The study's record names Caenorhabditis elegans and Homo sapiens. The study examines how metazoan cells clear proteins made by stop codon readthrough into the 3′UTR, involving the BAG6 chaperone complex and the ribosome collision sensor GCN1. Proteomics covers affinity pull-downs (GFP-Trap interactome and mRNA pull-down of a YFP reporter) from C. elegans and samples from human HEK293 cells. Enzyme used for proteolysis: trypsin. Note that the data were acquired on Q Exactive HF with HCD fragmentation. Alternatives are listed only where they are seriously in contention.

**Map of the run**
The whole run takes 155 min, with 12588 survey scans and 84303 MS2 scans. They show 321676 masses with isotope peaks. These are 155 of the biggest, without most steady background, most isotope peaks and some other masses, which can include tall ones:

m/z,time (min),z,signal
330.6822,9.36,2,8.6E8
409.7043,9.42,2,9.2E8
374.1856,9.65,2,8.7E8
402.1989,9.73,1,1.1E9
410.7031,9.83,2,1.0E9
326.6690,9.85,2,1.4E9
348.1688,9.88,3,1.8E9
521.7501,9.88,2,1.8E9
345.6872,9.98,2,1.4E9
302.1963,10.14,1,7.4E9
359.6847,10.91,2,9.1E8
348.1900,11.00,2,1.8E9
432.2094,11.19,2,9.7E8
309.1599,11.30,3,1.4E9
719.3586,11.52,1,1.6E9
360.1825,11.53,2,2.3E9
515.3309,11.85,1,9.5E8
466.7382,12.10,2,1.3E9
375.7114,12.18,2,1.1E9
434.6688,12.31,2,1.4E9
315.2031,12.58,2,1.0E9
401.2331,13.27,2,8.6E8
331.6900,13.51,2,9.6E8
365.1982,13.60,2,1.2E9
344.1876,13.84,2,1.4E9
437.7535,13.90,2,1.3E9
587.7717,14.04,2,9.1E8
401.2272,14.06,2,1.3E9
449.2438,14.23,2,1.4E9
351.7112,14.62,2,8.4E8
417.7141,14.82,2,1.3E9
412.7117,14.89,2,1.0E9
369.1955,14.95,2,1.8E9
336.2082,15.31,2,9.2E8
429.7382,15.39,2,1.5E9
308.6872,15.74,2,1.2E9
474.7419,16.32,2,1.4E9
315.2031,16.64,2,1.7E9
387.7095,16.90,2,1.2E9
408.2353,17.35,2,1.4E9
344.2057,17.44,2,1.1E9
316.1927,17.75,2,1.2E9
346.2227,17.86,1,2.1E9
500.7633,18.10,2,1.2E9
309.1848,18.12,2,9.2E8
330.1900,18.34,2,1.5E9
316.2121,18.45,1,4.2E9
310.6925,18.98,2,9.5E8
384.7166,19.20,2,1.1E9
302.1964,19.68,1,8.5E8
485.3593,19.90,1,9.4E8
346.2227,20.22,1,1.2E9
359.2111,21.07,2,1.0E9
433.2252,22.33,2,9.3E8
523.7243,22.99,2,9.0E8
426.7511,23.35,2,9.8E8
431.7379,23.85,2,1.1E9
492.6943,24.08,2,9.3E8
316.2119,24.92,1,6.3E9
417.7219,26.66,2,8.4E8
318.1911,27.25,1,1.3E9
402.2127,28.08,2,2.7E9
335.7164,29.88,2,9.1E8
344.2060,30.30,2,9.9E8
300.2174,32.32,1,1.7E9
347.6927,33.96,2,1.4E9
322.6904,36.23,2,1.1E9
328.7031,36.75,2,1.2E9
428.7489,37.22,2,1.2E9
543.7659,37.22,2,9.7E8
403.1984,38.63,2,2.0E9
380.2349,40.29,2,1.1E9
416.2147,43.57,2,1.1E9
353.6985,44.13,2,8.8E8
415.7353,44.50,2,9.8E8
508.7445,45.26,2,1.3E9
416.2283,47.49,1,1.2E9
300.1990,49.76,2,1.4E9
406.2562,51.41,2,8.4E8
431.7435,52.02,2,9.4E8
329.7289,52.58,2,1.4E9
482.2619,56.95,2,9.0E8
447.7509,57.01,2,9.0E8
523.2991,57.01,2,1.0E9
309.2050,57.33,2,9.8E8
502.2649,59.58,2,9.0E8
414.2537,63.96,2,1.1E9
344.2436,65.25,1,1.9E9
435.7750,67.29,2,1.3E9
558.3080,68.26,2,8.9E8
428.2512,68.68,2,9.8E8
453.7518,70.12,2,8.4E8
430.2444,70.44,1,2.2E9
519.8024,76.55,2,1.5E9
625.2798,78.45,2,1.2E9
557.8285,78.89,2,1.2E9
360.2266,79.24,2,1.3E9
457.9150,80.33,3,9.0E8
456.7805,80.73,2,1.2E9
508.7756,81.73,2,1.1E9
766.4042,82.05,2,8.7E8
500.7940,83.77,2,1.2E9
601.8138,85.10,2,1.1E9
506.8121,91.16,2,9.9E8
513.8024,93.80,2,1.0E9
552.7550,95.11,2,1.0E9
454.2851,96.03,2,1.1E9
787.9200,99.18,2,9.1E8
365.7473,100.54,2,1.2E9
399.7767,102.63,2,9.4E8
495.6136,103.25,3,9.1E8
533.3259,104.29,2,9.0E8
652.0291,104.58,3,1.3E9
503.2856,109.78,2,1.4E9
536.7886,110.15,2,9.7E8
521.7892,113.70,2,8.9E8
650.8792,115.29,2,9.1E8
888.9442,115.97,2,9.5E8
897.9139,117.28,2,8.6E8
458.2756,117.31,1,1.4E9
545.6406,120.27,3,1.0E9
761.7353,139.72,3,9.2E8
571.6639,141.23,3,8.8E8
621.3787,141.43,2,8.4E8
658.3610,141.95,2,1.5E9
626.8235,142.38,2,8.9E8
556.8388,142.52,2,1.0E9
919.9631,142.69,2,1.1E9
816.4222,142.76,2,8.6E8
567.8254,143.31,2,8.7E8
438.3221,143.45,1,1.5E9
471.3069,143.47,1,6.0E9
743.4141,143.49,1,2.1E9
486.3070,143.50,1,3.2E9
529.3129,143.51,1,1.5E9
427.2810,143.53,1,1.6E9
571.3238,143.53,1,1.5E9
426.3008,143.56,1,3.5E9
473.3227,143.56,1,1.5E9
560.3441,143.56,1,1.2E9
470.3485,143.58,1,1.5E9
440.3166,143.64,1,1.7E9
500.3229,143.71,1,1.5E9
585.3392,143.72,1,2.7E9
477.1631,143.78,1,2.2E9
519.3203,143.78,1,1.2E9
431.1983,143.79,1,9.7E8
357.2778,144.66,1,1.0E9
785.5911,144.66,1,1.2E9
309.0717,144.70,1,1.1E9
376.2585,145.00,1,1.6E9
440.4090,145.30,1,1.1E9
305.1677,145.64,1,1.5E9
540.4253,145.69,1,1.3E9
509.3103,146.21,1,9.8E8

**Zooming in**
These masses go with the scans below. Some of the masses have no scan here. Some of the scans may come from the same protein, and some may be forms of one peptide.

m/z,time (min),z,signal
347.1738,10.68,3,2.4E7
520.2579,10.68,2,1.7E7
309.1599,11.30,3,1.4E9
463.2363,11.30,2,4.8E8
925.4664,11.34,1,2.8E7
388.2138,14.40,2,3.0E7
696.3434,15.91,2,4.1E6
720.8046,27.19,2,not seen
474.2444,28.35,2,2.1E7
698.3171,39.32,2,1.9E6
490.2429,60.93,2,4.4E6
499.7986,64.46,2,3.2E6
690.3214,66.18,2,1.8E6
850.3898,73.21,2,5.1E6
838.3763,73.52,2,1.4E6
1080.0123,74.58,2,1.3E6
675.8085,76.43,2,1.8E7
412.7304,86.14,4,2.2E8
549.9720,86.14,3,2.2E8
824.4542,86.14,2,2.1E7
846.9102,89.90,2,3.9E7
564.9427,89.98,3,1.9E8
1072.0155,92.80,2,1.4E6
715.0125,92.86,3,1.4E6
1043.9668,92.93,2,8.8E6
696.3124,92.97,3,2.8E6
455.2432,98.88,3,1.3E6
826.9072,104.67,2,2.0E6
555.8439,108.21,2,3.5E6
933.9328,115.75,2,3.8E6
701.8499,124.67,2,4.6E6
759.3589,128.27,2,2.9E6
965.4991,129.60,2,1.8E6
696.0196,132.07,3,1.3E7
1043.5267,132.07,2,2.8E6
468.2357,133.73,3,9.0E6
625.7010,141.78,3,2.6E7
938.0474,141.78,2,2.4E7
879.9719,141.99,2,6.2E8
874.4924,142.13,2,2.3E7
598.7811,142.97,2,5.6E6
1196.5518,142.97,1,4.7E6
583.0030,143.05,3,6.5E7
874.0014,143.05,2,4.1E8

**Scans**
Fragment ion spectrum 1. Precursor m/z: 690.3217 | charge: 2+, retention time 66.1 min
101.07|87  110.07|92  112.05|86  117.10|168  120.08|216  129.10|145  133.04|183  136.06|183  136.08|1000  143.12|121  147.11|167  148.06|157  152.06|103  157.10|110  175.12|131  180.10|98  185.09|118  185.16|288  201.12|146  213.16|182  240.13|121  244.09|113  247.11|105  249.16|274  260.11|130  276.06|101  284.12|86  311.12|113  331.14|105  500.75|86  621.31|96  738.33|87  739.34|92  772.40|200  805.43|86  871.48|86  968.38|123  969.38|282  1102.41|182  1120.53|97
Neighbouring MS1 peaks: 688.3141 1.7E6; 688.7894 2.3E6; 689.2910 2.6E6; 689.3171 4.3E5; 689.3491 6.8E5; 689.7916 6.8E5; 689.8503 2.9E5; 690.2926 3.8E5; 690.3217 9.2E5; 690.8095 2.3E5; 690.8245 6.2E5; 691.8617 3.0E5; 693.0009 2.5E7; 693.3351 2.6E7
What each peak is:
ion	m/z
y1	147.11
y6	621.31
y8	805.43
y11	1120.53
b2	260.11
y1-H2O	129.10
imm C(cam)	133.04
Best hit: VC(+57.02)DEAAINAMASK
Match probability: 90%
Source protein: Dystroglycan 1 (dgn-1, Q22629)

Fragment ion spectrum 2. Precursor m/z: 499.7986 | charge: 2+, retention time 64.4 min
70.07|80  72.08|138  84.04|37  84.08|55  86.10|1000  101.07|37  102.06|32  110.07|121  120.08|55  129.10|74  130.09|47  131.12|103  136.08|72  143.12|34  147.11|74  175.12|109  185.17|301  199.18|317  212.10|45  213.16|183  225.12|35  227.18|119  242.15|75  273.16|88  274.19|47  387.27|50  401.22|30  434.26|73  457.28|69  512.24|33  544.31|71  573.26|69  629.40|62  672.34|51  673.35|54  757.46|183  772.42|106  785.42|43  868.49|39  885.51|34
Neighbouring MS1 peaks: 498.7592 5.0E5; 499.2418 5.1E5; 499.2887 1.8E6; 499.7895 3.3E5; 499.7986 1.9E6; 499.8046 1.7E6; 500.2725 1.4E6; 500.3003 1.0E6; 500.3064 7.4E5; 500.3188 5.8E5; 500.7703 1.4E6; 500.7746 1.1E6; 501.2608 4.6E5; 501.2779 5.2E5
What each peak is:
ion	m/z
y1	147.11
y4	457.28
y5	544.31
y6	673.35
y7	772.42
b2	227.18
y1-H2O	129.10
y1-NH3	130.09
a2	199.18
int(IV-CO)	185.17
int(PN)	212.10
int(IV)	213.16
imm P	70.07
imm V	72.08
imm E-H2O	84.04
imm K-NH3	84.08
imm L/I	86.10
imm E	102.06
Best hit: LIVESPNVK
Match probability: 99%
Source protein: Inositol-3-phosphate synthase (inos-1, G5ED01)

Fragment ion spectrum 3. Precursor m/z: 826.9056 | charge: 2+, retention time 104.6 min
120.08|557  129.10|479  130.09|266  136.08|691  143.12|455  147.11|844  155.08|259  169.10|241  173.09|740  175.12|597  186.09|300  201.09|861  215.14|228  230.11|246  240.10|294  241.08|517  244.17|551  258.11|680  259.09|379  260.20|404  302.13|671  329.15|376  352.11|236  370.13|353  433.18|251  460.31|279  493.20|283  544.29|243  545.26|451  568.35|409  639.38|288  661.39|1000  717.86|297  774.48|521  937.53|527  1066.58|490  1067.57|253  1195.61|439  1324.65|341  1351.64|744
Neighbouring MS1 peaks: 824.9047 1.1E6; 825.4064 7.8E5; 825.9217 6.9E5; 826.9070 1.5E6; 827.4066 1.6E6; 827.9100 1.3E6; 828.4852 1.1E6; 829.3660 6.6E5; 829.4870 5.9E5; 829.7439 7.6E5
What each peak is:
ion	m/z
y1	147.11
y2	260.20
y4	460.31
y6	661.39
y7	774.48
y8	937.53
y9	1066.58
y10	1195.61
y11	1324.65
b2	201.09
b3	329.15
y1-H2O	129.10
y1-NH3	130.09
y12-H2O(2+)	717.86
a2	173.09
int(EQ-CO)	230.11
int(EQ-H2O)	240.10
int(EE-H2O)	241.08
int(EQ)	258.11
int(EE)	259.09
imm Y	136.08
Best hit: AEQEEEYISNSLLK
Match probability: 99%
Source protein: Uncharacterized protein T09B9.4 (T09B9.4, Q09350)

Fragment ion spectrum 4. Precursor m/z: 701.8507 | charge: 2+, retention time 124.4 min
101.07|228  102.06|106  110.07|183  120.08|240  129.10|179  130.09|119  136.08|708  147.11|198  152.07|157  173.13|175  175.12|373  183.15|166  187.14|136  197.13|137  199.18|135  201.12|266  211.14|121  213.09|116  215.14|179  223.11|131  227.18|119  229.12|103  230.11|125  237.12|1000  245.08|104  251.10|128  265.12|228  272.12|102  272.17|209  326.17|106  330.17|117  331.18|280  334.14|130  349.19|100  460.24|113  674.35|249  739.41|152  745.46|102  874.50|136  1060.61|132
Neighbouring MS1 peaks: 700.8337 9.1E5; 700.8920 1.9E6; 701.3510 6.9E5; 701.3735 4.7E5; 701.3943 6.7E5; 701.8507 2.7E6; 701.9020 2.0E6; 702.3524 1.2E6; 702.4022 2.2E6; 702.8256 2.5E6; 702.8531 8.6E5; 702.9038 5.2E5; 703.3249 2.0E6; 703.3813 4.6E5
What each peak is:
ion	m/z
y1	147.11
y2	349.19
y5	674.35
b2	265.12
y1-H2O	129.10
y1-NH3	130.09
y2-H2O	331.18
b3-H2O	334.14
a2	237.12
int(PDL)	326.17
imm Y	136.08
Best hit: TYSYLTPDLW(+15.99)K
Match probability: 40%
Next best: other (prob. 60%)
Source protein: Small ribosomal subunit protein uS5 (rps-2, P51403) (or a close relative), if the peptide is right

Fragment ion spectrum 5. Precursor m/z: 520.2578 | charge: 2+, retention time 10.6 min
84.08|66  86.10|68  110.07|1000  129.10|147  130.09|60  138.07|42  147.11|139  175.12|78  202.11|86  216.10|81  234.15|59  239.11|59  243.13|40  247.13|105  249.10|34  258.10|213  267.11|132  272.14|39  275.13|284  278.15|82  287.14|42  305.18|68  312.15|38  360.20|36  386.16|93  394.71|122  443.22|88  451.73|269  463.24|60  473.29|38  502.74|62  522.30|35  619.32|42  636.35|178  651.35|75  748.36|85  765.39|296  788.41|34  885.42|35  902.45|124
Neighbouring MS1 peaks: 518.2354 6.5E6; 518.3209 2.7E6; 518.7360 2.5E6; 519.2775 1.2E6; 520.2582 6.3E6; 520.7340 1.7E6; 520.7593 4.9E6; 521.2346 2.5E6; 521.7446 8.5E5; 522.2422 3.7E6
What each peak is:
ion	m/z
y3	360.20
y4	473.29
y5	636.35
y6	765.39
y7	902.45
y7(2+)	451.73
b2	275.13
y2-NH3	272.14
y5-NH3	619.32
y6-NH3	748.36
y7-NH3	885.42
y7-NH3(2+)	443.22
b3-H2O	386.16
a2	247.13
int(HE-CO)	239.11
int(HE-H2O)	249.10
int(HE)	267.11
imm L/I	86.10
imm H	110.07
Best hit: HHEYLARN
Match probability: 99%
Source protein: Small ribosomal subunit protein uS5 (rps-2, P51403)

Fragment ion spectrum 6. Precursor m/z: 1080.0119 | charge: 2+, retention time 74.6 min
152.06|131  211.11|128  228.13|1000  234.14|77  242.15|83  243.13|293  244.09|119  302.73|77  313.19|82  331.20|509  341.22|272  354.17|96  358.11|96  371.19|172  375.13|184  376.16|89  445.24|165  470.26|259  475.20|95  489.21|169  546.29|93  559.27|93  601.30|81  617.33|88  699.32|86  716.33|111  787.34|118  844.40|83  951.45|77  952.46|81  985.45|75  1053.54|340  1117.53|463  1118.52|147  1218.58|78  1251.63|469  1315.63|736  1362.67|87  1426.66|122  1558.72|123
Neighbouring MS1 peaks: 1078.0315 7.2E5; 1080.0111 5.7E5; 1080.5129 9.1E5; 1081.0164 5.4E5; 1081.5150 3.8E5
What each peak is:
ion	m/z
y2	234.14
y3	331.20
y4	445.24
y5	546.29
y10	1117.53
y10(2+)	559.27
y11	1218.58
y12	1315.63
y14	1558.72
b2	228.13
b3	341.22
b4	470.26
b5	601.30
b6	716.33
b7	844.40
y3-H2O	313.19
y10-CH4SO	1053.54
y12-CH4SO	1251.63
y13-NH3	1426.66
b2-NH3	211.11
int(QL)	242.15
int(LE)	243.13
int(DQ)	244.09
int(QLE)	371.19
int(MDQ)	375.13
int(QQM(+15.99)A)	475.20
int(LEMD)	489.21
int(PTPQQM(+15.99))	699.32
Best hit: VQLEMDQPTPQQM(+15.99)ATNPSK
Match probability: 99%
Source protein: Dystroglycan 1 (dgn-1, Q22629)

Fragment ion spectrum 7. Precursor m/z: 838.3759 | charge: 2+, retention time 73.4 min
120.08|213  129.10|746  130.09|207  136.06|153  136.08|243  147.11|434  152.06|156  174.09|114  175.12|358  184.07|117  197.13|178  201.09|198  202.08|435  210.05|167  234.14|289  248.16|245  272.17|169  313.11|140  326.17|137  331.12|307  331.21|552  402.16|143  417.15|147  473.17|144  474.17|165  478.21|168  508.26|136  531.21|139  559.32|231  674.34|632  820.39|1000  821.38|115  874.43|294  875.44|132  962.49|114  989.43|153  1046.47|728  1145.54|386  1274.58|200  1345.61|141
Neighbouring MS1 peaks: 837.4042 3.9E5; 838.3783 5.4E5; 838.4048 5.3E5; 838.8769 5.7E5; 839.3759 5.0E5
What each peak is:
ion	m/z
y1	175.12
y3	331.21
y5	559.32
y6	674.34
y8	874.43
y10	1046.47
y11	1145.54
y12	1274.58
y13	1345.61
b2	202.08
b3	331.12
b4	402.16
b5	531.21
b2-H2O	184.07
b3-H2O	313.11
a2	174.09
int(EA)	201.09
Best hit: NSEAEVGDAEDLDGVR
Match probability: 99%
Source protein: Uncharacterized protein T09B9.4 (T09B9.4, Q09350)

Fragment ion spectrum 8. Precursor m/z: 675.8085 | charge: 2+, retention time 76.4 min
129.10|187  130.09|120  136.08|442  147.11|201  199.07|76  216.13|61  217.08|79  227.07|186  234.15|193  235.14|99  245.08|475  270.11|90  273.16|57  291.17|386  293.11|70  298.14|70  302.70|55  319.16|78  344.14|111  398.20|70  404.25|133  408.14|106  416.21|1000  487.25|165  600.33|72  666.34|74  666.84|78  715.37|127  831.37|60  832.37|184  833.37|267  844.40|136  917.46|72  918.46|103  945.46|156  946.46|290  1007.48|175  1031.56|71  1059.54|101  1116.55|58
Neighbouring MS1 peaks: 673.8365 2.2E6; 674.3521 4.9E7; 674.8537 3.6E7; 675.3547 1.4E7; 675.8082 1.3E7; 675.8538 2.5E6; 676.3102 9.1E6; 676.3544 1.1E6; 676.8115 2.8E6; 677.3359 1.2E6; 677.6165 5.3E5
What each peak is:
ion	m/z
y1	147.11
y3	319.16
y4	416.21
y5	487.25
y6	600.33
y7	715.37
y8	844.40
y9	1007.48
b2	245.08
b3	344.14
y1-H2O	129.10
y1-NH3	130.09
y4-H2O	398.20
b2-H2O	227.07
a2	217.08
int(PGD)	270.11
int(YE)	293.11
int(YED)	408.14
imm Y	136.08
Best hit: EDVYEDLAPGDK
Match probability: 99%
Source protein: Lipoprotein (C17F3.1, O44946)

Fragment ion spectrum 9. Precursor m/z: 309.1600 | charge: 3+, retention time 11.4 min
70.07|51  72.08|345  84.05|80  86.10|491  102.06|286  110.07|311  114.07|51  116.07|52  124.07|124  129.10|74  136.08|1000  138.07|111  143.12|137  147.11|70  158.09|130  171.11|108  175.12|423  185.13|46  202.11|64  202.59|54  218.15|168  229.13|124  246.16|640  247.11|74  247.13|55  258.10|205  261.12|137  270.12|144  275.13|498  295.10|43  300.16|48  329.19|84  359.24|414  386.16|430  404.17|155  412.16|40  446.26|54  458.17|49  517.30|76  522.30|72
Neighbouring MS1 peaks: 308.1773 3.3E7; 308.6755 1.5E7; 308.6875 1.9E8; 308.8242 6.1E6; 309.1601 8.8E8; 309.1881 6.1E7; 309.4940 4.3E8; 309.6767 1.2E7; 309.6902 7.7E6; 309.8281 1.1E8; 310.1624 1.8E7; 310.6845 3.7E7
Compared with scan 5, the neutral mass is about 114.04 Da lighter. Shared peaks include scan 5's b2. Shifted by that mass: that scan's y3 to 246.16 (y2 here), y4 to 359.24 (y3 here), y5 to 522.30 (y4 here).
What each peak is:
ion	m/z
y1	175.12
y2	246.16
y3	359.24
y4	522.30
b2	275.13
b2(2+)	138.07
b3	404.17
b3(2+)	202.59
y1-NH3	158.09
y2-NH3	229.13
b3-H2O	386.16
a2	247.13
int(LA)	185.13
imm E-H2O	84.05
imm L/I	86.10
imm E	102.06
imm H	110.07
imm Y	136.08
Best hit: HHEYLAR
Match probability: 99%
Source protein: Small ribosomal subunit protein uS5 (rps-2, P51403)

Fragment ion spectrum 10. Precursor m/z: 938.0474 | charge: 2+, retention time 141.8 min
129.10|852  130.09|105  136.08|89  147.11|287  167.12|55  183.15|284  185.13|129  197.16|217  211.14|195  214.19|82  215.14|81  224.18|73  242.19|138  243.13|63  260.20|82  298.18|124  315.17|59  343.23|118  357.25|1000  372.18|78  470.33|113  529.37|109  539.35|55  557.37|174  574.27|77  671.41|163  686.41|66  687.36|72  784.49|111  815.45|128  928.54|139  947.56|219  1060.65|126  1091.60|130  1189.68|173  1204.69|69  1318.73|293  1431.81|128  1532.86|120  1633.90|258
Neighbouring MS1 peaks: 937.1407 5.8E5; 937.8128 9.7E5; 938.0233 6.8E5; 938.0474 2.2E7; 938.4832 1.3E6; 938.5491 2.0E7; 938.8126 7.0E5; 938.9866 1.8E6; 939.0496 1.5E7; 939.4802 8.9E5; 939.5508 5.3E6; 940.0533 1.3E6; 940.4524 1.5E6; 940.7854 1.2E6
What each peak is:
ion	m/z
y1	147.11
y2	260.20
y3	357.25
y4	470.33
y6	671.41
y7	784.49
y8	947.56
y9	1060.65
y10	1189.68
y12	1431.81
y13	1532.86
y14	1633.90
b2	242.19
b3	343.23
b5	557.37
b6	686.41
b7	815.45
b8	928.54
b9	1091.60
b10	1204.69
b11	1318.73
y1-H2O	129.10
y1-NH3	130.09
b2-H2O	224.18
b5-H2O	539.35
a2	214.19
a5	529.37
int(LP-CO)	183.15
int(LP)	211.14
int(IT)	215.14
int(LE)	243.13
int(SLP)	298.18
int(LNS)	315.17
int(LEE)	372.18
imm Y	136.08
Best hit: KITTLEEIYLNSLPIK
Match probability: 99%
Source protein: Small ribosomal subunit protein uS5 (rps-2, P51403)

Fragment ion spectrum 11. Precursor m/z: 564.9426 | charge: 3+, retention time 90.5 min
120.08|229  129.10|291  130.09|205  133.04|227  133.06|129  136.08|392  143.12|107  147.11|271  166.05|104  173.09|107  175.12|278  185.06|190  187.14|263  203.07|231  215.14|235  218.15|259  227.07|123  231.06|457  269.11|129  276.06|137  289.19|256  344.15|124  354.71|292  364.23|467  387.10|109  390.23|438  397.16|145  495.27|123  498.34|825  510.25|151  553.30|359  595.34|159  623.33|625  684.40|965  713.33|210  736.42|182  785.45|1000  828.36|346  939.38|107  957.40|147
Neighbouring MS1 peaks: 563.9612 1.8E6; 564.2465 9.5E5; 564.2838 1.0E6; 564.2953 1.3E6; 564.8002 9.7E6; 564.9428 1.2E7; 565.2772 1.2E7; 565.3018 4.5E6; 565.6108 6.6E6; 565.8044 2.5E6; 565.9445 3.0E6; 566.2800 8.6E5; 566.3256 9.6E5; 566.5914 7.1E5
What each peak is:
ion	m/z
y1	147.11
y2	218.15
y3	289.19
y4	390.23
y5	553.30
y6	713.33
y7	828.36
y8	957.40
b3	364.23
b4	495.27
b6	623.33
b7	736.42
y1-H2O	129.10
y1-NH3	130.09
a6	595.34
int(HMAG)	397.16
imm C(cam)	133.04
imm Y	136.08
Best hit: LLHMAGIEDC(+57.02)YTAAK
Match probability: 99%
Source protein: Small ribosomal subunit protein uS5 (rps-2, P51403)

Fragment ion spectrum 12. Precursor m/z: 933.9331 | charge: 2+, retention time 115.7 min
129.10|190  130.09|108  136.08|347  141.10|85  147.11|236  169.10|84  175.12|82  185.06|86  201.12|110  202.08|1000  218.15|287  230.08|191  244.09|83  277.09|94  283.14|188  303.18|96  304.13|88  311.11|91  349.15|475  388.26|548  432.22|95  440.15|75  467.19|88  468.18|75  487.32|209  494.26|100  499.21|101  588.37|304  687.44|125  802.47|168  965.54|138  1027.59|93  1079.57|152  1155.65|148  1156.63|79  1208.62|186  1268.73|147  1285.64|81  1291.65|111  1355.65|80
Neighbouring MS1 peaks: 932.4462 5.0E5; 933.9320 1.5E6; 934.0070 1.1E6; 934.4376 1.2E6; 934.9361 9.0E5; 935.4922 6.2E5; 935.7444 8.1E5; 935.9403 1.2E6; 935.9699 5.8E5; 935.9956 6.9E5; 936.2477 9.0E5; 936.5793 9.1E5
What each peak is:
ion	m/z
y1	147.11
y2	218.15
y4	388.26
y5	487.32
y6	588.37
y7	687.44
y8	802.47
y9	965.54
y10	1079.57
y11	1208.62
y12	1355.65
b2	202.08
b3	349.15
y1-H2O	129.10
y1-NH3	130.09
y2-NH3	201.12
y12-CH4SO	1291.65
b2-NH3	185.06
int(M(+15.99)E)	277.09
int(YM(+15.99))	311.11
int(YM(+15.99)E)	440.15
imm Y	136.08
Best hit: SNFYM(+15.99)ENYDVTVGLAK
Match probability: 99%
Source protein: Monoglyceride lipase faah-4 (faah-4, Q9U217)
Probably mixed in: ENNQLLQQQILLEQR, charge 2, m/z 934.01; its peaks: y1 175.12, b2 244.09, y2 303.18, y3 432.22, y8 1027.59, y9 1155.65, y10 1268.73

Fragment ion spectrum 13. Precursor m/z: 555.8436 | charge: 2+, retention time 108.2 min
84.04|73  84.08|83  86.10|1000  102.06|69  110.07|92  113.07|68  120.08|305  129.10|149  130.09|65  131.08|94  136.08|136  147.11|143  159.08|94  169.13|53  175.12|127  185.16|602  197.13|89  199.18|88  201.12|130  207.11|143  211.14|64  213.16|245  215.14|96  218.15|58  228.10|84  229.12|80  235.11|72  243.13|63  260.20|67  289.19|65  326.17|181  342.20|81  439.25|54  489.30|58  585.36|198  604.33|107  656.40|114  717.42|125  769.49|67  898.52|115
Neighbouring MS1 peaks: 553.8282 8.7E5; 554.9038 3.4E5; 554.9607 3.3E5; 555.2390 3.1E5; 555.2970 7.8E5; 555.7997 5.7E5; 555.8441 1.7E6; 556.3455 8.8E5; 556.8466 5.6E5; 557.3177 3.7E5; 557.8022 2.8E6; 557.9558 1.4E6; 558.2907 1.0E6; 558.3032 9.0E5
What each peak is:
ion	m/z
y1	147.11
y2	260.20
y5	585.36
y6	656.40
y7	769.49
y8	898.52
b2	213.16
b3	342.20
y1-H2O	129.10
y1-NH3	130.09
a2	185.16
int(PV-CO)	169.13
int(PV)	197.13
int(VE-CO)	201.12
int(EI-CO)	215.14
int(VE)	229.12
int(EI)	243.13
int(PVE)	326.17
int(PVEI)	439.25
imm E-H2O	84.04
imm K-NH3	84.08
imm L/I	86.10
imm E	102.06
Best hit: IVEIAPVEIK
Match probability: 95%
Source protein: PDZ domain-containing protein (CELE_T19B10.5, Q22559)
Probably mixed in: GTSFLDSLAAK, charge 2, m/z 555.30; its peaks: b2 159.08, y2 218.15, y3 289.19, y5 489.30, y6 604.33, y7 717.42

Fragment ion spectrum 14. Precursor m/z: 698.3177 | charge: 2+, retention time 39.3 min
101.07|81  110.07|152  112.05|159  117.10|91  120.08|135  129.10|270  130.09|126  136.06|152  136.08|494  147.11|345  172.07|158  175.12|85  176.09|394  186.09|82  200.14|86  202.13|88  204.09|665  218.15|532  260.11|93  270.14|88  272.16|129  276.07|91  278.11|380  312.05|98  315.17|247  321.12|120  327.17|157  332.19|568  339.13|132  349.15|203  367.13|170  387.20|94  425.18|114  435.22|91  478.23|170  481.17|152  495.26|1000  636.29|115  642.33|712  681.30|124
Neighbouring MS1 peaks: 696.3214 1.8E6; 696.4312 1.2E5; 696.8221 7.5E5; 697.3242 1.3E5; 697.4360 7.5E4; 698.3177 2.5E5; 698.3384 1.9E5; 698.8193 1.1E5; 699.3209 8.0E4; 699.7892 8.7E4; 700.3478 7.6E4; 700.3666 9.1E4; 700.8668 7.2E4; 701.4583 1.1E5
What each peak is:
ion	m/z
y1	147.11
b2	260.11
y1-H2O	129.10
y1-NH3	130.09
Best hit: VC(+57.02)DEAAINAM(+15.99)ASK
Match probability: 60%
Next best: other (prob. 40%)
Source protein: Dystroglycan 1 (dgn-1, Q22629), if the peptide is right

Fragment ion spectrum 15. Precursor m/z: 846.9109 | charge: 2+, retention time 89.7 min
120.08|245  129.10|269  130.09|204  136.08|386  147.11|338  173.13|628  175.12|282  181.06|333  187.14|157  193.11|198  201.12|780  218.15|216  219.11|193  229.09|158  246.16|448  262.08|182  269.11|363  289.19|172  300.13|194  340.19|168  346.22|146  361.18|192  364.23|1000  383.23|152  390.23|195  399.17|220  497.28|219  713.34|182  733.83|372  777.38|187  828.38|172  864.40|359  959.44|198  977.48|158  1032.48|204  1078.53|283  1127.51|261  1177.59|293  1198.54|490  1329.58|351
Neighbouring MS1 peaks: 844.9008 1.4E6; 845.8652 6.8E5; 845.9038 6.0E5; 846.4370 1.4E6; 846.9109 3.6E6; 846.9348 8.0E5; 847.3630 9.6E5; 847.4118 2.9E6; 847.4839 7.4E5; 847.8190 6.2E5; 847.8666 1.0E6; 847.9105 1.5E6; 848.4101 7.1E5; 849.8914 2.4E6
The same neutral mass as scan 11, at another charge. Shared peaks include scan 11's b3, y1, y2, y3 and y4.
What each peak is:
ion	m/z
y1	147.11
y2	218.15
y3	289.19
y4	390.23
y10	1127.51
y11	1198.54
y12	1329.58
y13(2+)	733.83
b3	364.23
y1-H2O	129.10
y1-NH3	130.09
y2-NH3	201.12
b3-H2O	346.22
int(HM)	269.11
imm Y	136.08
Best hit: LLHMAGIEDC(+57.02)YTAAK
Match probability: 99%
Source protein: Small ribosomal subunit protein uS5 (rps-2, P51403)

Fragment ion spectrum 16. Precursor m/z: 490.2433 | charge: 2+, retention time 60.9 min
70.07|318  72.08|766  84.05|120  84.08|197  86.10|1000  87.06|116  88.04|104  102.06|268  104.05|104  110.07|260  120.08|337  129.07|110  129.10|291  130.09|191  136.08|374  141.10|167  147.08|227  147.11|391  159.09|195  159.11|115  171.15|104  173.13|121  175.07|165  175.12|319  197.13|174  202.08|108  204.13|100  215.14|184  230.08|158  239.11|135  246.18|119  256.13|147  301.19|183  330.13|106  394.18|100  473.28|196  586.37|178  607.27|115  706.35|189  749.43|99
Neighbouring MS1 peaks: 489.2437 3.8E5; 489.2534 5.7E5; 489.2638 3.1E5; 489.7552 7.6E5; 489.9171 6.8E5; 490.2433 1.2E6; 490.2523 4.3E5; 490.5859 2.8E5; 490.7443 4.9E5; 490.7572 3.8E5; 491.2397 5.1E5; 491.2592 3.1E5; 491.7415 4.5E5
What each peak is:
ion	m/z
y1	147.11
y2	246.18
y6	706.35
b2	175.07
y1-H2O	129.10
y1-NH3	130.09
b3-H2O	256.13
a2	147.08
int(VDD)	330.13
imm V	72.08
imm K-NH3	84.08
imm D	88.04
imm M	104.05
Best hit: SSVVDDMVK
Match probability: 99%
Source protein: Inositol-3-phosphate synthase (inos-1, G5ED01)

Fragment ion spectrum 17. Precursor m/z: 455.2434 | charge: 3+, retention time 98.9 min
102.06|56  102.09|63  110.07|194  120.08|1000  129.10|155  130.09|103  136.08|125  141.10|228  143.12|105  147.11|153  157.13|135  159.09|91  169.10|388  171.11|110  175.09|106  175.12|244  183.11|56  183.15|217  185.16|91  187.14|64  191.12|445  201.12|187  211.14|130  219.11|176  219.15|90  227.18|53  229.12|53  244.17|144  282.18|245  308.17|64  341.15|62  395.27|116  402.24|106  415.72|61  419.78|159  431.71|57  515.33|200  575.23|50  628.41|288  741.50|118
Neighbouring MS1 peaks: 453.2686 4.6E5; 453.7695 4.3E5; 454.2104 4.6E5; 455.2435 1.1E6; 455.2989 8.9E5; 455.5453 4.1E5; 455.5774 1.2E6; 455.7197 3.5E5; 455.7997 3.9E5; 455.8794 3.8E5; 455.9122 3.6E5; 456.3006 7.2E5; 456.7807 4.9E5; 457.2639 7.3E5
What each peak is:
ion	m/z
y9(2+)	431.71
b2	219.11
y2-H2O	171.11
a2	191.12
imm H	110.07
imm F	120.08
Best hit: AFVAIGDHAGHVGL
Match probability: 55%
Next best: other (prob. 45%)
Source protein: Small ribosomal subunit protein uS5 (rps-2, P51403), if the peptide is right

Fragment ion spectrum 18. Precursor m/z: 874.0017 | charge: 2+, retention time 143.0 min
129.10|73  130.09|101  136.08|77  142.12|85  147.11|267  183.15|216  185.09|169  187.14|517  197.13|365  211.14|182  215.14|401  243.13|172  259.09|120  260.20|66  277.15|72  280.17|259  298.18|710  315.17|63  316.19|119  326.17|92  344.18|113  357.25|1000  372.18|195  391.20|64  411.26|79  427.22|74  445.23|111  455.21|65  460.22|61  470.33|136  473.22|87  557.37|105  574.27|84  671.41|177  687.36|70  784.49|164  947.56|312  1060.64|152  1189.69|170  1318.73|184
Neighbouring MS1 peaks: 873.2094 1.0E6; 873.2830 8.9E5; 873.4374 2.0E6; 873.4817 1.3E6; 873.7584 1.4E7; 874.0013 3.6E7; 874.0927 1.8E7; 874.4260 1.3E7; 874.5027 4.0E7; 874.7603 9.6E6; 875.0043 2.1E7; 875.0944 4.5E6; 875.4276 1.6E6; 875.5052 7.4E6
Compared with scan 10, the neutral mass is about 128.09 Da lighter. The peaks in common include that scan's y2, y3, y4, y6, y7, y8, y9 and y10. Moved by the same mass: scan 10's b3 to 215.14 (b2 here), b7 to 687.36 (b6 here).
What each peak is:
ion	m/z
y1	147.11
y2	260.20
y3	357.25
y4	470.33
y5	557.37
y6	671.41
y7	784.49
y8	947.56
y9	1060.64
y10	1189.69
y11	1318.73
b2	215.14
b3	316.19
b6	687.36
y1-H2O	129.10
y1-NH3	130.09
b2-H2O	197.13
b3-H2O	298.18
b4-H2O	411.26
a2	187.14
int(LP-CO)	183.15
int(LP)	211.14
int(LE)	243.13
int(EE)	259.09
int(IY)	277.15
int(LNS)	315.17
int(TLE-H2O)	326.17
int(TLE)	344.18
int(LEE)	372.18
int(YLN)	391.20
int(TTLE)	445.23
int(TLEE)	473.22
imm Y	136.08
Best hit: ITTLEEIYLNSLPIK
Match probability: 99%
Source protein: Small ribosomal subunit protein uS5 (rps-2, P51403)

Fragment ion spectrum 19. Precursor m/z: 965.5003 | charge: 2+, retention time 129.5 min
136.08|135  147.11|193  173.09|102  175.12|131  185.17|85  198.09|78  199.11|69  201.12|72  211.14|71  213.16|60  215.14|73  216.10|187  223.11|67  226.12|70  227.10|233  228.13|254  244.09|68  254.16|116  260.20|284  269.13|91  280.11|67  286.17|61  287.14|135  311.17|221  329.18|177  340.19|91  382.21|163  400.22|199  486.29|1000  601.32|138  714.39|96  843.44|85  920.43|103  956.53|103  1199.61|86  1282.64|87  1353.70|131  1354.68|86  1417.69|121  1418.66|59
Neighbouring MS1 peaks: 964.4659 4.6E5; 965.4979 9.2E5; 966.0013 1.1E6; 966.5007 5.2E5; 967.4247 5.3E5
What each peak is:
ion	m/z
y1	147.11
y2	260.20
y4	486.29
y5	601.32
y8	956.53
y10	1199.61
y12	1417.69
b2	228.13
b3	329.18
b4	400.22
b3-H2O	311.17
b4-H2O	382.21
int(TA)	173.09
int(NT-H2O)	198.09
int(PE-CO)	199.11
int(NT)	216.10
int(PE)	227.10
int(NE)	244.09
int(NTA-H2O)	269.13
int(TAL)	286.17
int(NTA)	287.14
int(PEI)	340.19
Best hit: INTALAM(+15.99)NELELDPEIK
Match probability: 99%
Source protein: Dystroglycan 1 (dgn-1, Q22629)

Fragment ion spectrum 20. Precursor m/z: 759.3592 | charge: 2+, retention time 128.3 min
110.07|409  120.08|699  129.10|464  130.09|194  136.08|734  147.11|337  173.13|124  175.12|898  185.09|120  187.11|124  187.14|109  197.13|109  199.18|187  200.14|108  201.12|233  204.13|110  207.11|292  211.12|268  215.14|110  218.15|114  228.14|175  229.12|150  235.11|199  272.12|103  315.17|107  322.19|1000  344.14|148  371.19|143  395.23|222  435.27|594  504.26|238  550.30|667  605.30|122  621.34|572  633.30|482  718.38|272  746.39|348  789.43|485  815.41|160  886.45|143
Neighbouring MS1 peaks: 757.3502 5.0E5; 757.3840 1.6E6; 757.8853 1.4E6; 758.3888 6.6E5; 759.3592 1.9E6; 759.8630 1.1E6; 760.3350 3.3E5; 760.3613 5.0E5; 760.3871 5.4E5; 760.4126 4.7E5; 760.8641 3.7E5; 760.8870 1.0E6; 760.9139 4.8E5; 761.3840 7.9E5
What each peak is:
ion	m/z
y1	147.11
y2	204.13
b2	235.11
y1-H2O	129.10
y1-NH3	130.09
y2-NH3	187.11
y3-H2O	315.17
y11-NH3(2+)	633.30
a2	207.11
imm F	120.08
imm Y	136.08
Best hit: AYSMEFLNEVEGK selected as M+1
Match probability: 25%
Next best: KEM(+15.99)LDFNQAYSR (prob. 10%); other (prob. 65%)
Source protein: PDZ domain-containing protein (CELE_T19B10.5, Q22559), if the peptide is right

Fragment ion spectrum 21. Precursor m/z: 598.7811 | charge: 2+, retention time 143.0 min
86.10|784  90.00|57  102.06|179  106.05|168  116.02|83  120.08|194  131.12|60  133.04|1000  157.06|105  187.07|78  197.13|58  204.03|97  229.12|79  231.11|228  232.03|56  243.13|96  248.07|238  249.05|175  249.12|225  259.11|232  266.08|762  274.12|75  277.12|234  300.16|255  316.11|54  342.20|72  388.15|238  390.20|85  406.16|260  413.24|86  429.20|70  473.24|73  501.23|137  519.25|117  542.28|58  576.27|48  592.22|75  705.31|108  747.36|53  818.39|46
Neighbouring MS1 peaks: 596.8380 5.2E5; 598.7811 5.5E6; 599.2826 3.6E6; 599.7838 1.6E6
What each peak is:
ion	m/z
y1	106.05
y2	266.08
b2	277.12
b3	406.16
b4	519.25
b6	747.36
b7	818.39
y2-H2O	248.07
b2-H2O	259.11
b3-H2O	388.15
b4-H2O	501.23
a1	102.06
a2	249.12
int(DA)	187.07
int(ID)	229.12
int(EI)	243.13
int(LC(+57.02))	274.12
int(IDA)	300.16
int(IID)	342.20
int(FEI)	390.20
int(IIDA)	413.24
imm L/I	86.10
imm F	120.08
imm C(cam)	133.04
Best hit: EFEIIDALC(+57.02)S
Match probability: 99%
Source protein: Small ribosomal subunit protein uS5 (rps-2, P51403)

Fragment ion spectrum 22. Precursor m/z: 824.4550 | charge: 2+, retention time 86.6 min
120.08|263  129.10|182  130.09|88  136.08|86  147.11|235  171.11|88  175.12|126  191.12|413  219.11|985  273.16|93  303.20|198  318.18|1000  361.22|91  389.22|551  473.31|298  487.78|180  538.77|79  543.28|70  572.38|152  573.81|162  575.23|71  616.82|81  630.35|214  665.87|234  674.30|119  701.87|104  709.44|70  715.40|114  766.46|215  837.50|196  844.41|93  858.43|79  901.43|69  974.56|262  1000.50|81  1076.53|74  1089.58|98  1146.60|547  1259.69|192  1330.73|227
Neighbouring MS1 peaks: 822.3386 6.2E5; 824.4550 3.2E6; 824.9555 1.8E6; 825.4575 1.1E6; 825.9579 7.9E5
What each peak is:
ion	m/z
y1	147.11
y3	303.20
y5	473.31
y6	572.38
y7	709.44
y8	766.46
y9	837.50
y10	974.56
y10(2+)	487.78
y11	1089.58
y12	1146.60
y12(2+)	573.81
y13	1259.69
y13(2+)	630.35
y14	1330.73
y14(2+)	665.87
y15(2+)	715.40
b2	219.11
b3	318.18
b4	389.22
b11	1076.53
b11(2+)	538.77
b13(2+)	616.82
b15(2+)	701.87
y1-H2O	129.10
y1-NH3	130.09
a2	191.12
a4	361.22
int(VA)	171.11
imm F	120.08
Best hit: AFVAIGDHAGHVGLGVK
Match probability: 99%
Source protein: Small ribosomal subunit protein uS5 (rps-2, P51403)

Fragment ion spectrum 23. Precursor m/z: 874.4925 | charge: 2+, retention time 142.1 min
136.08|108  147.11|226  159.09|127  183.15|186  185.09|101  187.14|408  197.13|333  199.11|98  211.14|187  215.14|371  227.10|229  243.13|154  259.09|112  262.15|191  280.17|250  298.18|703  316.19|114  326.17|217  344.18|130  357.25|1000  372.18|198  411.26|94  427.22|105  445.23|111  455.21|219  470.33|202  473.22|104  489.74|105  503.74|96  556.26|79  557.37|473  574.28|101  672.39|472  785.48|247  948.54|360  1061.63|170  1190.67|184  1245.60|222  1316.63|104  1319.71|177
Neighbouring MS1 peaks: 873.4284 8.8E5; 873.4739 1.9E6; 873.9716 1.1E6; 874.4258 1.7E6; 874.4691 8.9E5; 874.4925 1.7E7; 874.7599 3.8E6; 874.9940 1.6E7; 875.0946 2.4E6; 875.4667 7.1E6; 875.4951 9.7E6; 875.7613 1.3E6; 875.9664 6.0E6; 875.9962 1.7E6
Compared with scan 18, this peptide measures about 0.98 Da heavier. Shared peaks include scan 18's b2, b3, y1, y3, y4 and y5. Moved by the same mass: that scan's y6 to 672.39, y7 to 785.48, y8 to 948.54, y9 to 1061.63, y10 to 1190.67.
What each peak is:
ion	m/z
y1	147.11
y3	357.25
y4	470.33
y5	557.37
y6	672.39
y7	785.48
y8	948.54
y9	1061.63
y10	1190.67
y11	1319.71
b2	215.14
b3	316.19
b2-H2O	197.13
b3-H2O	298.18
b4-H2O	411.26
a2	187.14
int(LP-CO)	183.15
int(LP)	211.14
int(LE)	243.13
int(EE)	259.09
int(TLE-H2O)	326.17
int(TLE)	344.18
int(LEE)	372.18
int(TTLE)	445.23
int(TLEE)	473.22
imm Y	136.08
Best hit: ITTLEEIYLN(+0.98)SLPIK
Match probability: 99%
Source protein: Small ribosomal subunit protein uS5 (rps-2, P51403)

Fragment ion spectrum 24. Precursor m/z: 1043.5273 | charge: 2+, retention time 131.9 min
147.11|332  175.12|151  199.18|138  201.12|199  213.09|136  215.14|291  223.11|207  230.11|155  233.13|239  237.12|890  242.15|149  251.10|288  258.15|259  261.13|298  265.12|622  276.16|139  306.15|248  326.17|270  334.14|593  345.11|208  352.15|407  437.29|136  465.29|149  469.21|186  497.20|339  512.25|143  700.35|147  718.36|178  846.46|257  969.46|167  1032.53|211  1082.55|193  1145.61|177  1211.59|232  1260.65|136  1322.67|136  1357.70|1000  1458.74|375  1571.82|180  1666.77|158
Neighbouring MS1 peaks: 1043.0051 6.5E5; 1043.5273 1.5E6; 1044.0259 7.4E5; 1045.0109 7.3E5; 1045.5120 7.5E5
What each peak is:
ion	m/z
y1	147.11
y2	276.16
y6	718.36
y7	846.46
y8	1032.53
y9	1145.61
y10	1260.65
y11	1357.70
y12	1458.74
y13	1571.82
b2	265.12
b3	352.15
y2-H2O	258.15
y6-H2O	700.35
b3-H2O	334.14
b4-H2O	497.20
a2	237.12
int(PD)	213.09
int(LT)	215.14
int(YS-CO)	223.11
int(YS)	251.10
int(PDL)	326.17
int(PDLW)	512.25
Best hit: TYSYLTPDLWKEEALEK
Match probability: 99%
Source protein: Small ribosomal subunit protein uS5 (rps-2, P51403)

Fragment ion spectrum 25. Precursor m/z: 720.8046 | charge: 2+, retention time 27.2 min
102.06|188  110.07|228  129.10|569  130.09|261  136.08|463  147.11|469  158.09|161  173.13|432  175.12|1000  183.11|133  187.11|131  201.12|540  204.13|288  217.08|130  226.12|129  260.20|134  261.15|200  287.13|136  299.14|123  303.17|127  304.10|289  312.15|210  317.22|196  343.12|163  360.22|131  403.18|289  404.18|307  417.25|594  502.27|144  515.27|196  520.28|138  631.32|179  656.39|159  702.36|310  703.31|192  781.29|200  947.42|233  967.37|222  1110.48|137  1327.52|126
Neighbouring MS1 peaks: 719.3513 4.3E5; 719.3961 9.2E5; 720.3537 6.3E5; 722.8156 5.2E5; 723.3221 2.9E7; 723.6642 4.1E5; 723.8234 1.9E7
What each peak is:
ion	m/z
y1	147.11
y7	781.29
y13	1327.52
b2	201.12
b4	403.18
y1-H2O	129.10
y1-NH3	130.09
b2-H2O	183.11
a2	173.13
Best hit: LSDSASVSDSDDDK
Match probability: 90%
Source protein: PDZ domain-containing protein (CELE_T19B10.5, Q22559)

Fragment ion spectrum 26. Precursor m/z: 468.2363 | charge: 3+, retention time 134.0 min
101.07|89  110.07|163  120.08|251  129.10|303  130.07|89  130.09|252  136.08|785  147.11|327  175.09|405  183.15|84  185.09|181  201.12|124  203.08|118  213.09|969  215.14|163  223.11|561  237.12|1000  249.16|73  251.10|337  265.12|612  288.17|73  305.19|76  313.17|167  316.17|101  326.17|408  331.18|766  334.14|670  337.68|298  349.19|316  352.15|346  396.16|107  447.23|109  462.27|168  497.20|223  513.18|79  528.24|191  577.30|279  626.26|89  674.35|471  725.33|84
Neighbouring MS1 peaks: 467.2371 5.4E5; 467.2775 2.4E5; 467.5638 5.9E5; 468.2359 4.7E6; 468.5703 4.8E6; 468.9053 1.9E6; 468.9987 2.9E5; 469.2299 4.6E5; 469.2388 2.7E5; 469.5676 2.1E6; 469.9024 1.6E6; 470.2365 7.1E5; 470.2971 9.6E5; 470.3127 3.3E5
Relative to scan 24, this peptide measures about 683.35 Da lighter. Shared peaks include that scan's b2, b3 and y1. Moved by the same mass: scan 24's y9 to 462.27 (y3 here), y10 to 577.30 (y4 here), y11 to 674.35 (y5 here).
What each peak is:
ion	m/z
y1	147.11
y2	349.19
y3	462.27
y4	577.30
y5	674.35
y5(2+)	337.68
b2	265.12
b3	352.15
y1-H2O	129.10
y1-NH3	130.09
y2-H2O	331.18
b3-H2O	334.14
b4-H2O	497.20
a2	237.12
int(PD-CO)	185.09
int(PD)	213.09
int(LT)	215.14
int(YS-CO)	223.11
int(YS)	251.10
int(LW(+15.99)-CO)	288.17
int(LW(+15.99))	316.17
int(PDL)	326.17
int(PDLW(+15.99))	528.24
imm Y	136.08
Best hit: TYSYLTPDLW(+15.99)K
Match probability: 90%
Source protein: Small ribosomal subunit protein uS5 (rps-2, P51403) (or a close relative)

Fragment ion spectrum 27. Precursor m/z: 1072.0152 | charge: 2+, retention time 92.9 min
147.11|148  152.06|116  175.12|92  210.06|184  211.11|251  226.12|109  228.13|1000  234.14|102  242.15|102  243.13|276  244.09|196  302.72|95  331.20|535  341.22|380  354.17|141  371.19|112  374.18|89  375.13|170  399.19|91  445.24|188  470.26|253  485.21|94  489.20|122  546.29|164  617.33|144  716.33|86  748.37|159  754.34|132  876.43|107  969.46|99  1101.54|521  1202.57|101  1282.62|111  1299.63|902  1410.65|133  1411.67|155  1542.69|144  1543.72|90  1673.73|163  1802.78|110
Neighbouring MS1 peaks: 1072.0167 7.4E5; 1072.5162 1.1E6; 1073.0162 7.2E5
Against scan 6, this peptide measures about 15.99 Da lighter. The peaks in common include that scan's b2, b3, b4, b6, y2, y3, y4 and y5. Shifted by that mass: scan 6's y10 to 1101.54, y11 to 1202.57, y12 to 1299.63.
What each peak is:
ion	m/z
y1	147.11
y2	234.14
y3	331.20
y4	445.24
y5	546.29
y6	617.33
y7	748.37
y8	876.43
y10	1101.54
y11	1202.57
y12	1299.63
y16	1802.78
b2	228.13
b3	341.22
b4	470.26
b6	716.33
y12-NH3	1282.62
y13-NH3	1410.65
b2-NH3	211.11
int(QP)	226.12
int(QL)	242.15
int(LE)	243.13
int(DQ)	244.09
int(QLE)	371.19
int(LEM)	374.18
int(MDQ)	375.13
int(LEMD)	489.20
Best hit: VQLEMDQPTPQQMATNPSK
Match probability: 99%
Source protein: Dystroglycan 1 (dgn-1, Q22629)

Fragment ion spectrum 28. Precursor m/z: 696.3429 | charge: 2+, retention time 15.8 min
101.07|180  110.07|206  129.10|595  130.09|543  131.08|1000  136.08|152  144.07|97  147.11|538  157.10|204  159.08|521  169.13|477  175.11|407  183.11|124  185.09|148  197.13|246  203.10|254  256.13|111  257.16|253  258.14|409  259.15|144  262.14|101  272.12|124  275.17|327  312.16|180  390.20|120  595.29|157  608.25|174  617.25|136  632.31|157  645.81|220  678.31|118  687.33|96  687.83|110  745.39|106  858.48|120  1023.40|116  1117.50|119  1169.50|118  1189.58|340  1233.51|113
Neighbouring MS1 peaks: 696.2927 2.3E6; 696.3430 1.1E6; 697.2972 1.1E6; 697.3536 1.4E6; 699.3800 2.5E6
What each peak is:
ion	m/z
y1	147.11
y2	275.17
y6	745.39
y7	858.48
y10	1189.58
y10(2+)	595.29
y11(2+)	645.81
b2	203.10
y1-H2O	129.10
y1-NH3	130.09
y2-H2O	257.16
y2-NH3	258.14
b2-H2O	185.09
b3-H2O	272.12
a2	175.11
a3	262.14
p-H2O(2+)	687.33
p-NH3(2+)	687.83
imm Q	101.07
Best hit: TTSDELREGQQK
Match probability: 99%
Source protein: Tumor susceptibility gene 101 protein (tsg-101, O76258)

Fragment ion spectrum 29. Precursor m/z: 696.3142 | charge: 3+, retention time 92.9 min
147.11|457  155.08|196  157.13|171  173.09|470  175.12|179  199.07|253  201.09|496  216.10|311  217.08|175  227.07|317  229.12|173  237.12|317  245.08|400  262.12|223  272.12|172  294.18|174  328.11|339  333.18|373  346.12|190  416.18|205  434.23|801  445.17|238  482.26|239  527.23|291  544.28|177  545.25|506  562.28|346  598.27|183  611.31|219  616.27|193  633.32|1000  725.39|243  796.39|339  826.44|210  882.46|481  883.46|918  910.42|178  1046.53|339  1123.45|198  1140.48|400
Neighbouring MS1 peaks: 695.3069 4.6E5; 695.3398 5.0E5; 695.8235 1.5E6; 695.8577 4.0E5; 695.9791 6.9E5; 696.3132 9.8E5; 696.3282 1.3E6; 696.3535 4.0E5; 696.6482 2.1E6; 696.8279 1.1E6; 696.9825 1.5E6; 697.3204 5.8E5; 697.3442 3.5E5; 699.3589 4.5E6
What each peak is:
ion	m/z
y1	147.11
y3	333.18
y4	434.23
y5	562.28
y6	633.32
y7	796.39
y8	910.42
y10	1140.48
b2	201.09
y5-H2O	544.28
y10-NH3	1123.45
b4-NH3	445.17
b6-H2O	616.27
a2	173.09
int(NT)	216.10
int(LD)	229.12
int(FN)	262.12
int(AEA)	272.12
Best hit: EAFNTAEALDDNYAQTGEK
Match probability: 99%
Source protein: Monoglyceride lipase faah-4 (faah-4, Q9U217)
Probably mixed in: EDTYGTIESTFK, charge 2, m/z 695.82; its peaks: b2 245.08, y2 294.18, b3 346.12, y4 482.26, y5 611.31, y8 882.46

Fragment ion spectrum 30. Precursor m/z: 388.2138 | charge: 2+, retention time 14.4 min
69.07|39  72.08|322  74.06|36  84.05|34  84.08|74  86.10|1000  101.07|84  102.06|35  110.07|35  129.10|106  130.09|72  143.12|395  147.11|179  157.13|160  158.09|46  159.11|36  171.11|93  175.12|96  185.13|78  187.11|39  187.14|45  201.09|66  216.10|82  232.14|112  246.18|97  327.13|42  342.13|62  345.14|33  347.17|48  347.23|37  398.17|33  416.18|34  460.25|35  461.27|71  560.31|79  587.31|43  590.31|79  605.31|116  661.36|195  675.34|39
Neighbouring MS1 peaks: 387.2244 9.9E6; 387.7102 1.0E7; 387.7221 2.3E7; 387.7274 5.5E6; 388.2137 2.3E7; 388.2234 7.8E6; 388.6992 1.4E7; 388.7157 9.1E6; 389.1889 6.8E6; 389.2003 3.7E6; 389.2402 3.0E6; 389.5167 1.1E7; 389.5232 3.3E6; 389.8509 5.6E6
What each peak is:
ion	m/z
y1	147.11
y2	246.18
y3	347.23
y5	605.31
b2	171.11
y1-H2O	129.10
y1-NH3	130.09
y5-H2O	587.31
a2	143.12
imm V	72.08
imm T	74.06
imm E-H2O	84.05
imm K-NH3	84.08
imm E	102.06
Best hit: AVEETVK
Match probability: 75%
Next best: other (prob. 25%)
Source protein: Monoglyceride lipase faah-4 (faah-4, Q9U217), if the peptide is right

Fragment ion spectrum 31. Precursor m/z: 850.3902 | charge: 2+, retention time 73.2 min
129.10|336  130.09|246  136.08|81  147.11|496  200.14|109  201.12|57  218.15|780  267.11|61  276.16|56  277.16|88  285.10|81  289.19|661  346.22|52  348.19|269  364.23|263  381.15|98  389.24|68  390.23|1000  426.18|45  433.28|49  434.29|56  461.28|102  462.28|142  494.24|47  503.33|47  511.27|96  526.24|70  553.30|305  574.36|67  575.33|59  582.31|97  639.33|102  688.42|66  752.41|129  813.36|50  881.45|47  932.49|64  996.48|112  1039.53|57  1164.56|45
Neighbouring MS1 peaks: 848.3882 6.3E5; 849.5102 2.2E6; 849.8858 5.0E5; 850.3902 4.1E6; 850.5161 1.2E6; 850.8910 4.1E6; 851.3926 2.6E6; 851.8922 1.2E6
Compared with scan 15, this peptide measures about 6.96 Da heavier. The peaks in common include that scan's b3, y1, y2, y3 and y4.
What each peak is:
ion	m/z
y1	147.11
y2	218.15
y3	289.19
y4	390.23
y5	553.30
b3	364.23
b4	511.27
b5	582.31
b6	639.33
b7	752.41
b8	881.45
b9	996.48
y1-H2O	129.10
y1-NH3	130.09
y2-H2O	200.14
y2-NH3	201.12
b3-H2O	346.22
b6-CH4SO	575.33
b7-CH4SO	688.42
b9-CH4SO	932.49
int(HM(+15.99))	285.10
imm Y	136.08
Best hit: LLHM(+15.99)AGIEDC(+47.98)YTAAK
Match probability: 90%
Source protein: Small ribosomal subunit protein uS5 (rps-2, P51403)

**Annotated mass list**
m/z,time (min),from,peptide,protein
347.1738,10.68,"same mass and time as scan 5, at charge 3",HHEYLARN,rps-2
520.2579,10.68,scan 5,HHEYLARN,rps-2
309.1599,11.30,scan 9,HHEYLAR,rps-2
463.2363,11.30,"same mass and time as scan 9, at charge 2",HHEYLAR,rps-2
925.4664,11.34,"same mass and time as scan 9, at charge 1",HHEYLAR,rps-2
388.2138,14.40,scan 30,AVEETVK (uncertain),"faah-4, if the peptide is right"
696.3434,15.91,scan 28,TTSDELREGQQK,tsg-101
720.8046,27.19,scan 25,LSDSASVSDSDDDK,PDZ domain-containing protein (Q22559)
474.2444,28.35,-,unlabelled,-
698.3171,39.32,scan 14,VC(+57.02)DEAAINAM(+15.99)ASK (uncertain),"dgn-1, if the peptide is right"
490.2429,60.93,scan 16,SSVVDDMVK,inos-1
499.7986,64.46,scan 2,LIVESPNVK,inos-1
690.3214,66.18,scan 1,VC(+57.02)DEAAINAMASK,dgn-1
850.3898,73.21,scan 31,LLHM(+15.99)AGIEDC(+47.98)YTAAK,rps-2
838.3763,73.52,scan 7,NSEAEVGDAEDLDGVR,T09B9.4
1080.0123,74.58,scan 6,VQLEMDQPTPQQM(+15.99)ATNPSK,dgn-1
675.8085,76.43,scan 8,EDVYEDLAPGDK,C17F3.1
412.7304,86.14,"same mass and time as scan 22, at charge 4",AFVAIGDHAGHVGLGVK,rps-2
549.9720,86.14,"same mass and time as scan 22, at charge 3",AFVAIGDHAGHVGLGVK,rps-2
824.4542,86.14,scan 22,AFVAIGDHAGHVGLGVK,rps-2
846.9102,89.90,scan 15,LLHMAGIEDC(+57.02)YTAAK,rps-2
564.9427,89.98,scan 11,LLHMAGIEDC(+57.02)YTAAK,rps-2
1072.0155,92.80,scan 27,VQLEMDQPTPQQMATNPSK,dgn-1
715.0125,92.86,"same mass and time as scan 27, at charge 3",VQLEMDQPTPQQMATNPSK,dgn-1
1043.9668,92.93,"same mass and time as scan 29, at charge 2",EAFNTAEALDDNYAQTGEK,faah-4
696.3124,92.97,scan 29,EAFNTAEALDDNYAQTGEK,faah-4
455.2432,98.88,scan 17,AFVAIGDHAGHVGL (uncertain),"rps-2, if the peptide is right"
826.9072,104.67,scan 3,AEQEEEYISNSLLK,T09B9.4
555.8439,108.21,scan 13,IVEIAPVEIK,PDZ domain-containing protein (Q22559)
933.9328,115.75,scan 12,SNFYM(+15.99)ENYDVTVGLAK,faah-4
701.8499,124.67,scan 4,TYSYLTPDLW(+15.99)K (only a guess),"rps-2 (or a close relative), if the peptide is right"
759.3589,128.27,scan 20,AYSMEFLNEVEGK selected as M+1 (only a guess),"PDZ domain-containing protein (Q22559), if the peptide is right"
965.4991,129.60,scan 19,INTALAM(+15.99)NELELDPEIK,dgn-1
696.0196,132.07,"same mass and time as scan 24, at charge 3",TYSYLTPDLWKEEALEK,rps-2
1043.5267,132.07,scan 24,TYSYLTPDLWKEEALEK,rps-2
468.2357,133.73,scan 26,TYSYLTPDLW(+15.99)K,rps-2 (or a close relative)
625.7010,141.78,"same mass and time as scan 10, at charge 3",KITTLEEIYLNSLPIK,rps-2
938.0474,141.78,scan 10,KITTLEEIYLNSLPIK,rps-2
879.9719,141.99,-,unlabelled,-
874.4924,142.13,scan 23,ITTLEEIYLN(+0.98)SLPIK,rps-2
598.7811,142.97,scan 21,EFEIIDALC(+57.02)S,rps-2
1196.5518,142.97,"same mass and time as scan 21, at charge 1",EFEIIDALC(+57.02)S,rps-2
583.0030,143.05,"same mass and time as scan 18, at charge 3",ITTLEEIYLNSLPIK,rps-2
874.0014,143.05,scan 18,ITTLEEIYLNSLPIK,rps-2

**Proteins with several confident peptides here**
- Scans 1, 6, 19 and 27: 3 peptides of Dystroglycan 1 (dgn-1, Q22629). These scans cover residues 118-134, 341-359 and 403-415 of its 584 residues. Scan 14 may belong here too.
- Scans 2 and 16: 2 peptides of Inositol-3-phosphate synthase (inos-1, G5ED01). These scans cover residues 13-21 and 366-374 of its 525 residues.
- Scans 3 and 7: 2 peptides of Uncharacterized protein T09B9.4 (T09B9.4, Q09350). These scans cover residues 58-73 and 184-197 of its 528 residues.
- Scans 5, 9, 10, 11, 15, 18, 21, 22, 23, 24, 26 and 31: 9 peptides of Small ribosomal subunit protein uS5 (rps-2, P51403). These scans cover residues 71-96, 122-138, 209-223, 243-259 and 265-272 of its 272 residues. 1 of the peptides could also come from a close relative. Scans 4 and 17 may belong here too.
- Scans 12 and 29: 2 peptides of Monoglyceride lipase faah-4 (faah-4, Q9U217). These scans cover residues 136-154 and 166-181 of its 647 residues. Scan 30 may belong here too.
- Scans 13 and 25: 2 peptides of PDZ domain-containing protein (CELE_T19B10.5, Q22559). These scans cover residues 209-222 and 447-456 of its 596 residues. Scan 20 may belong here too.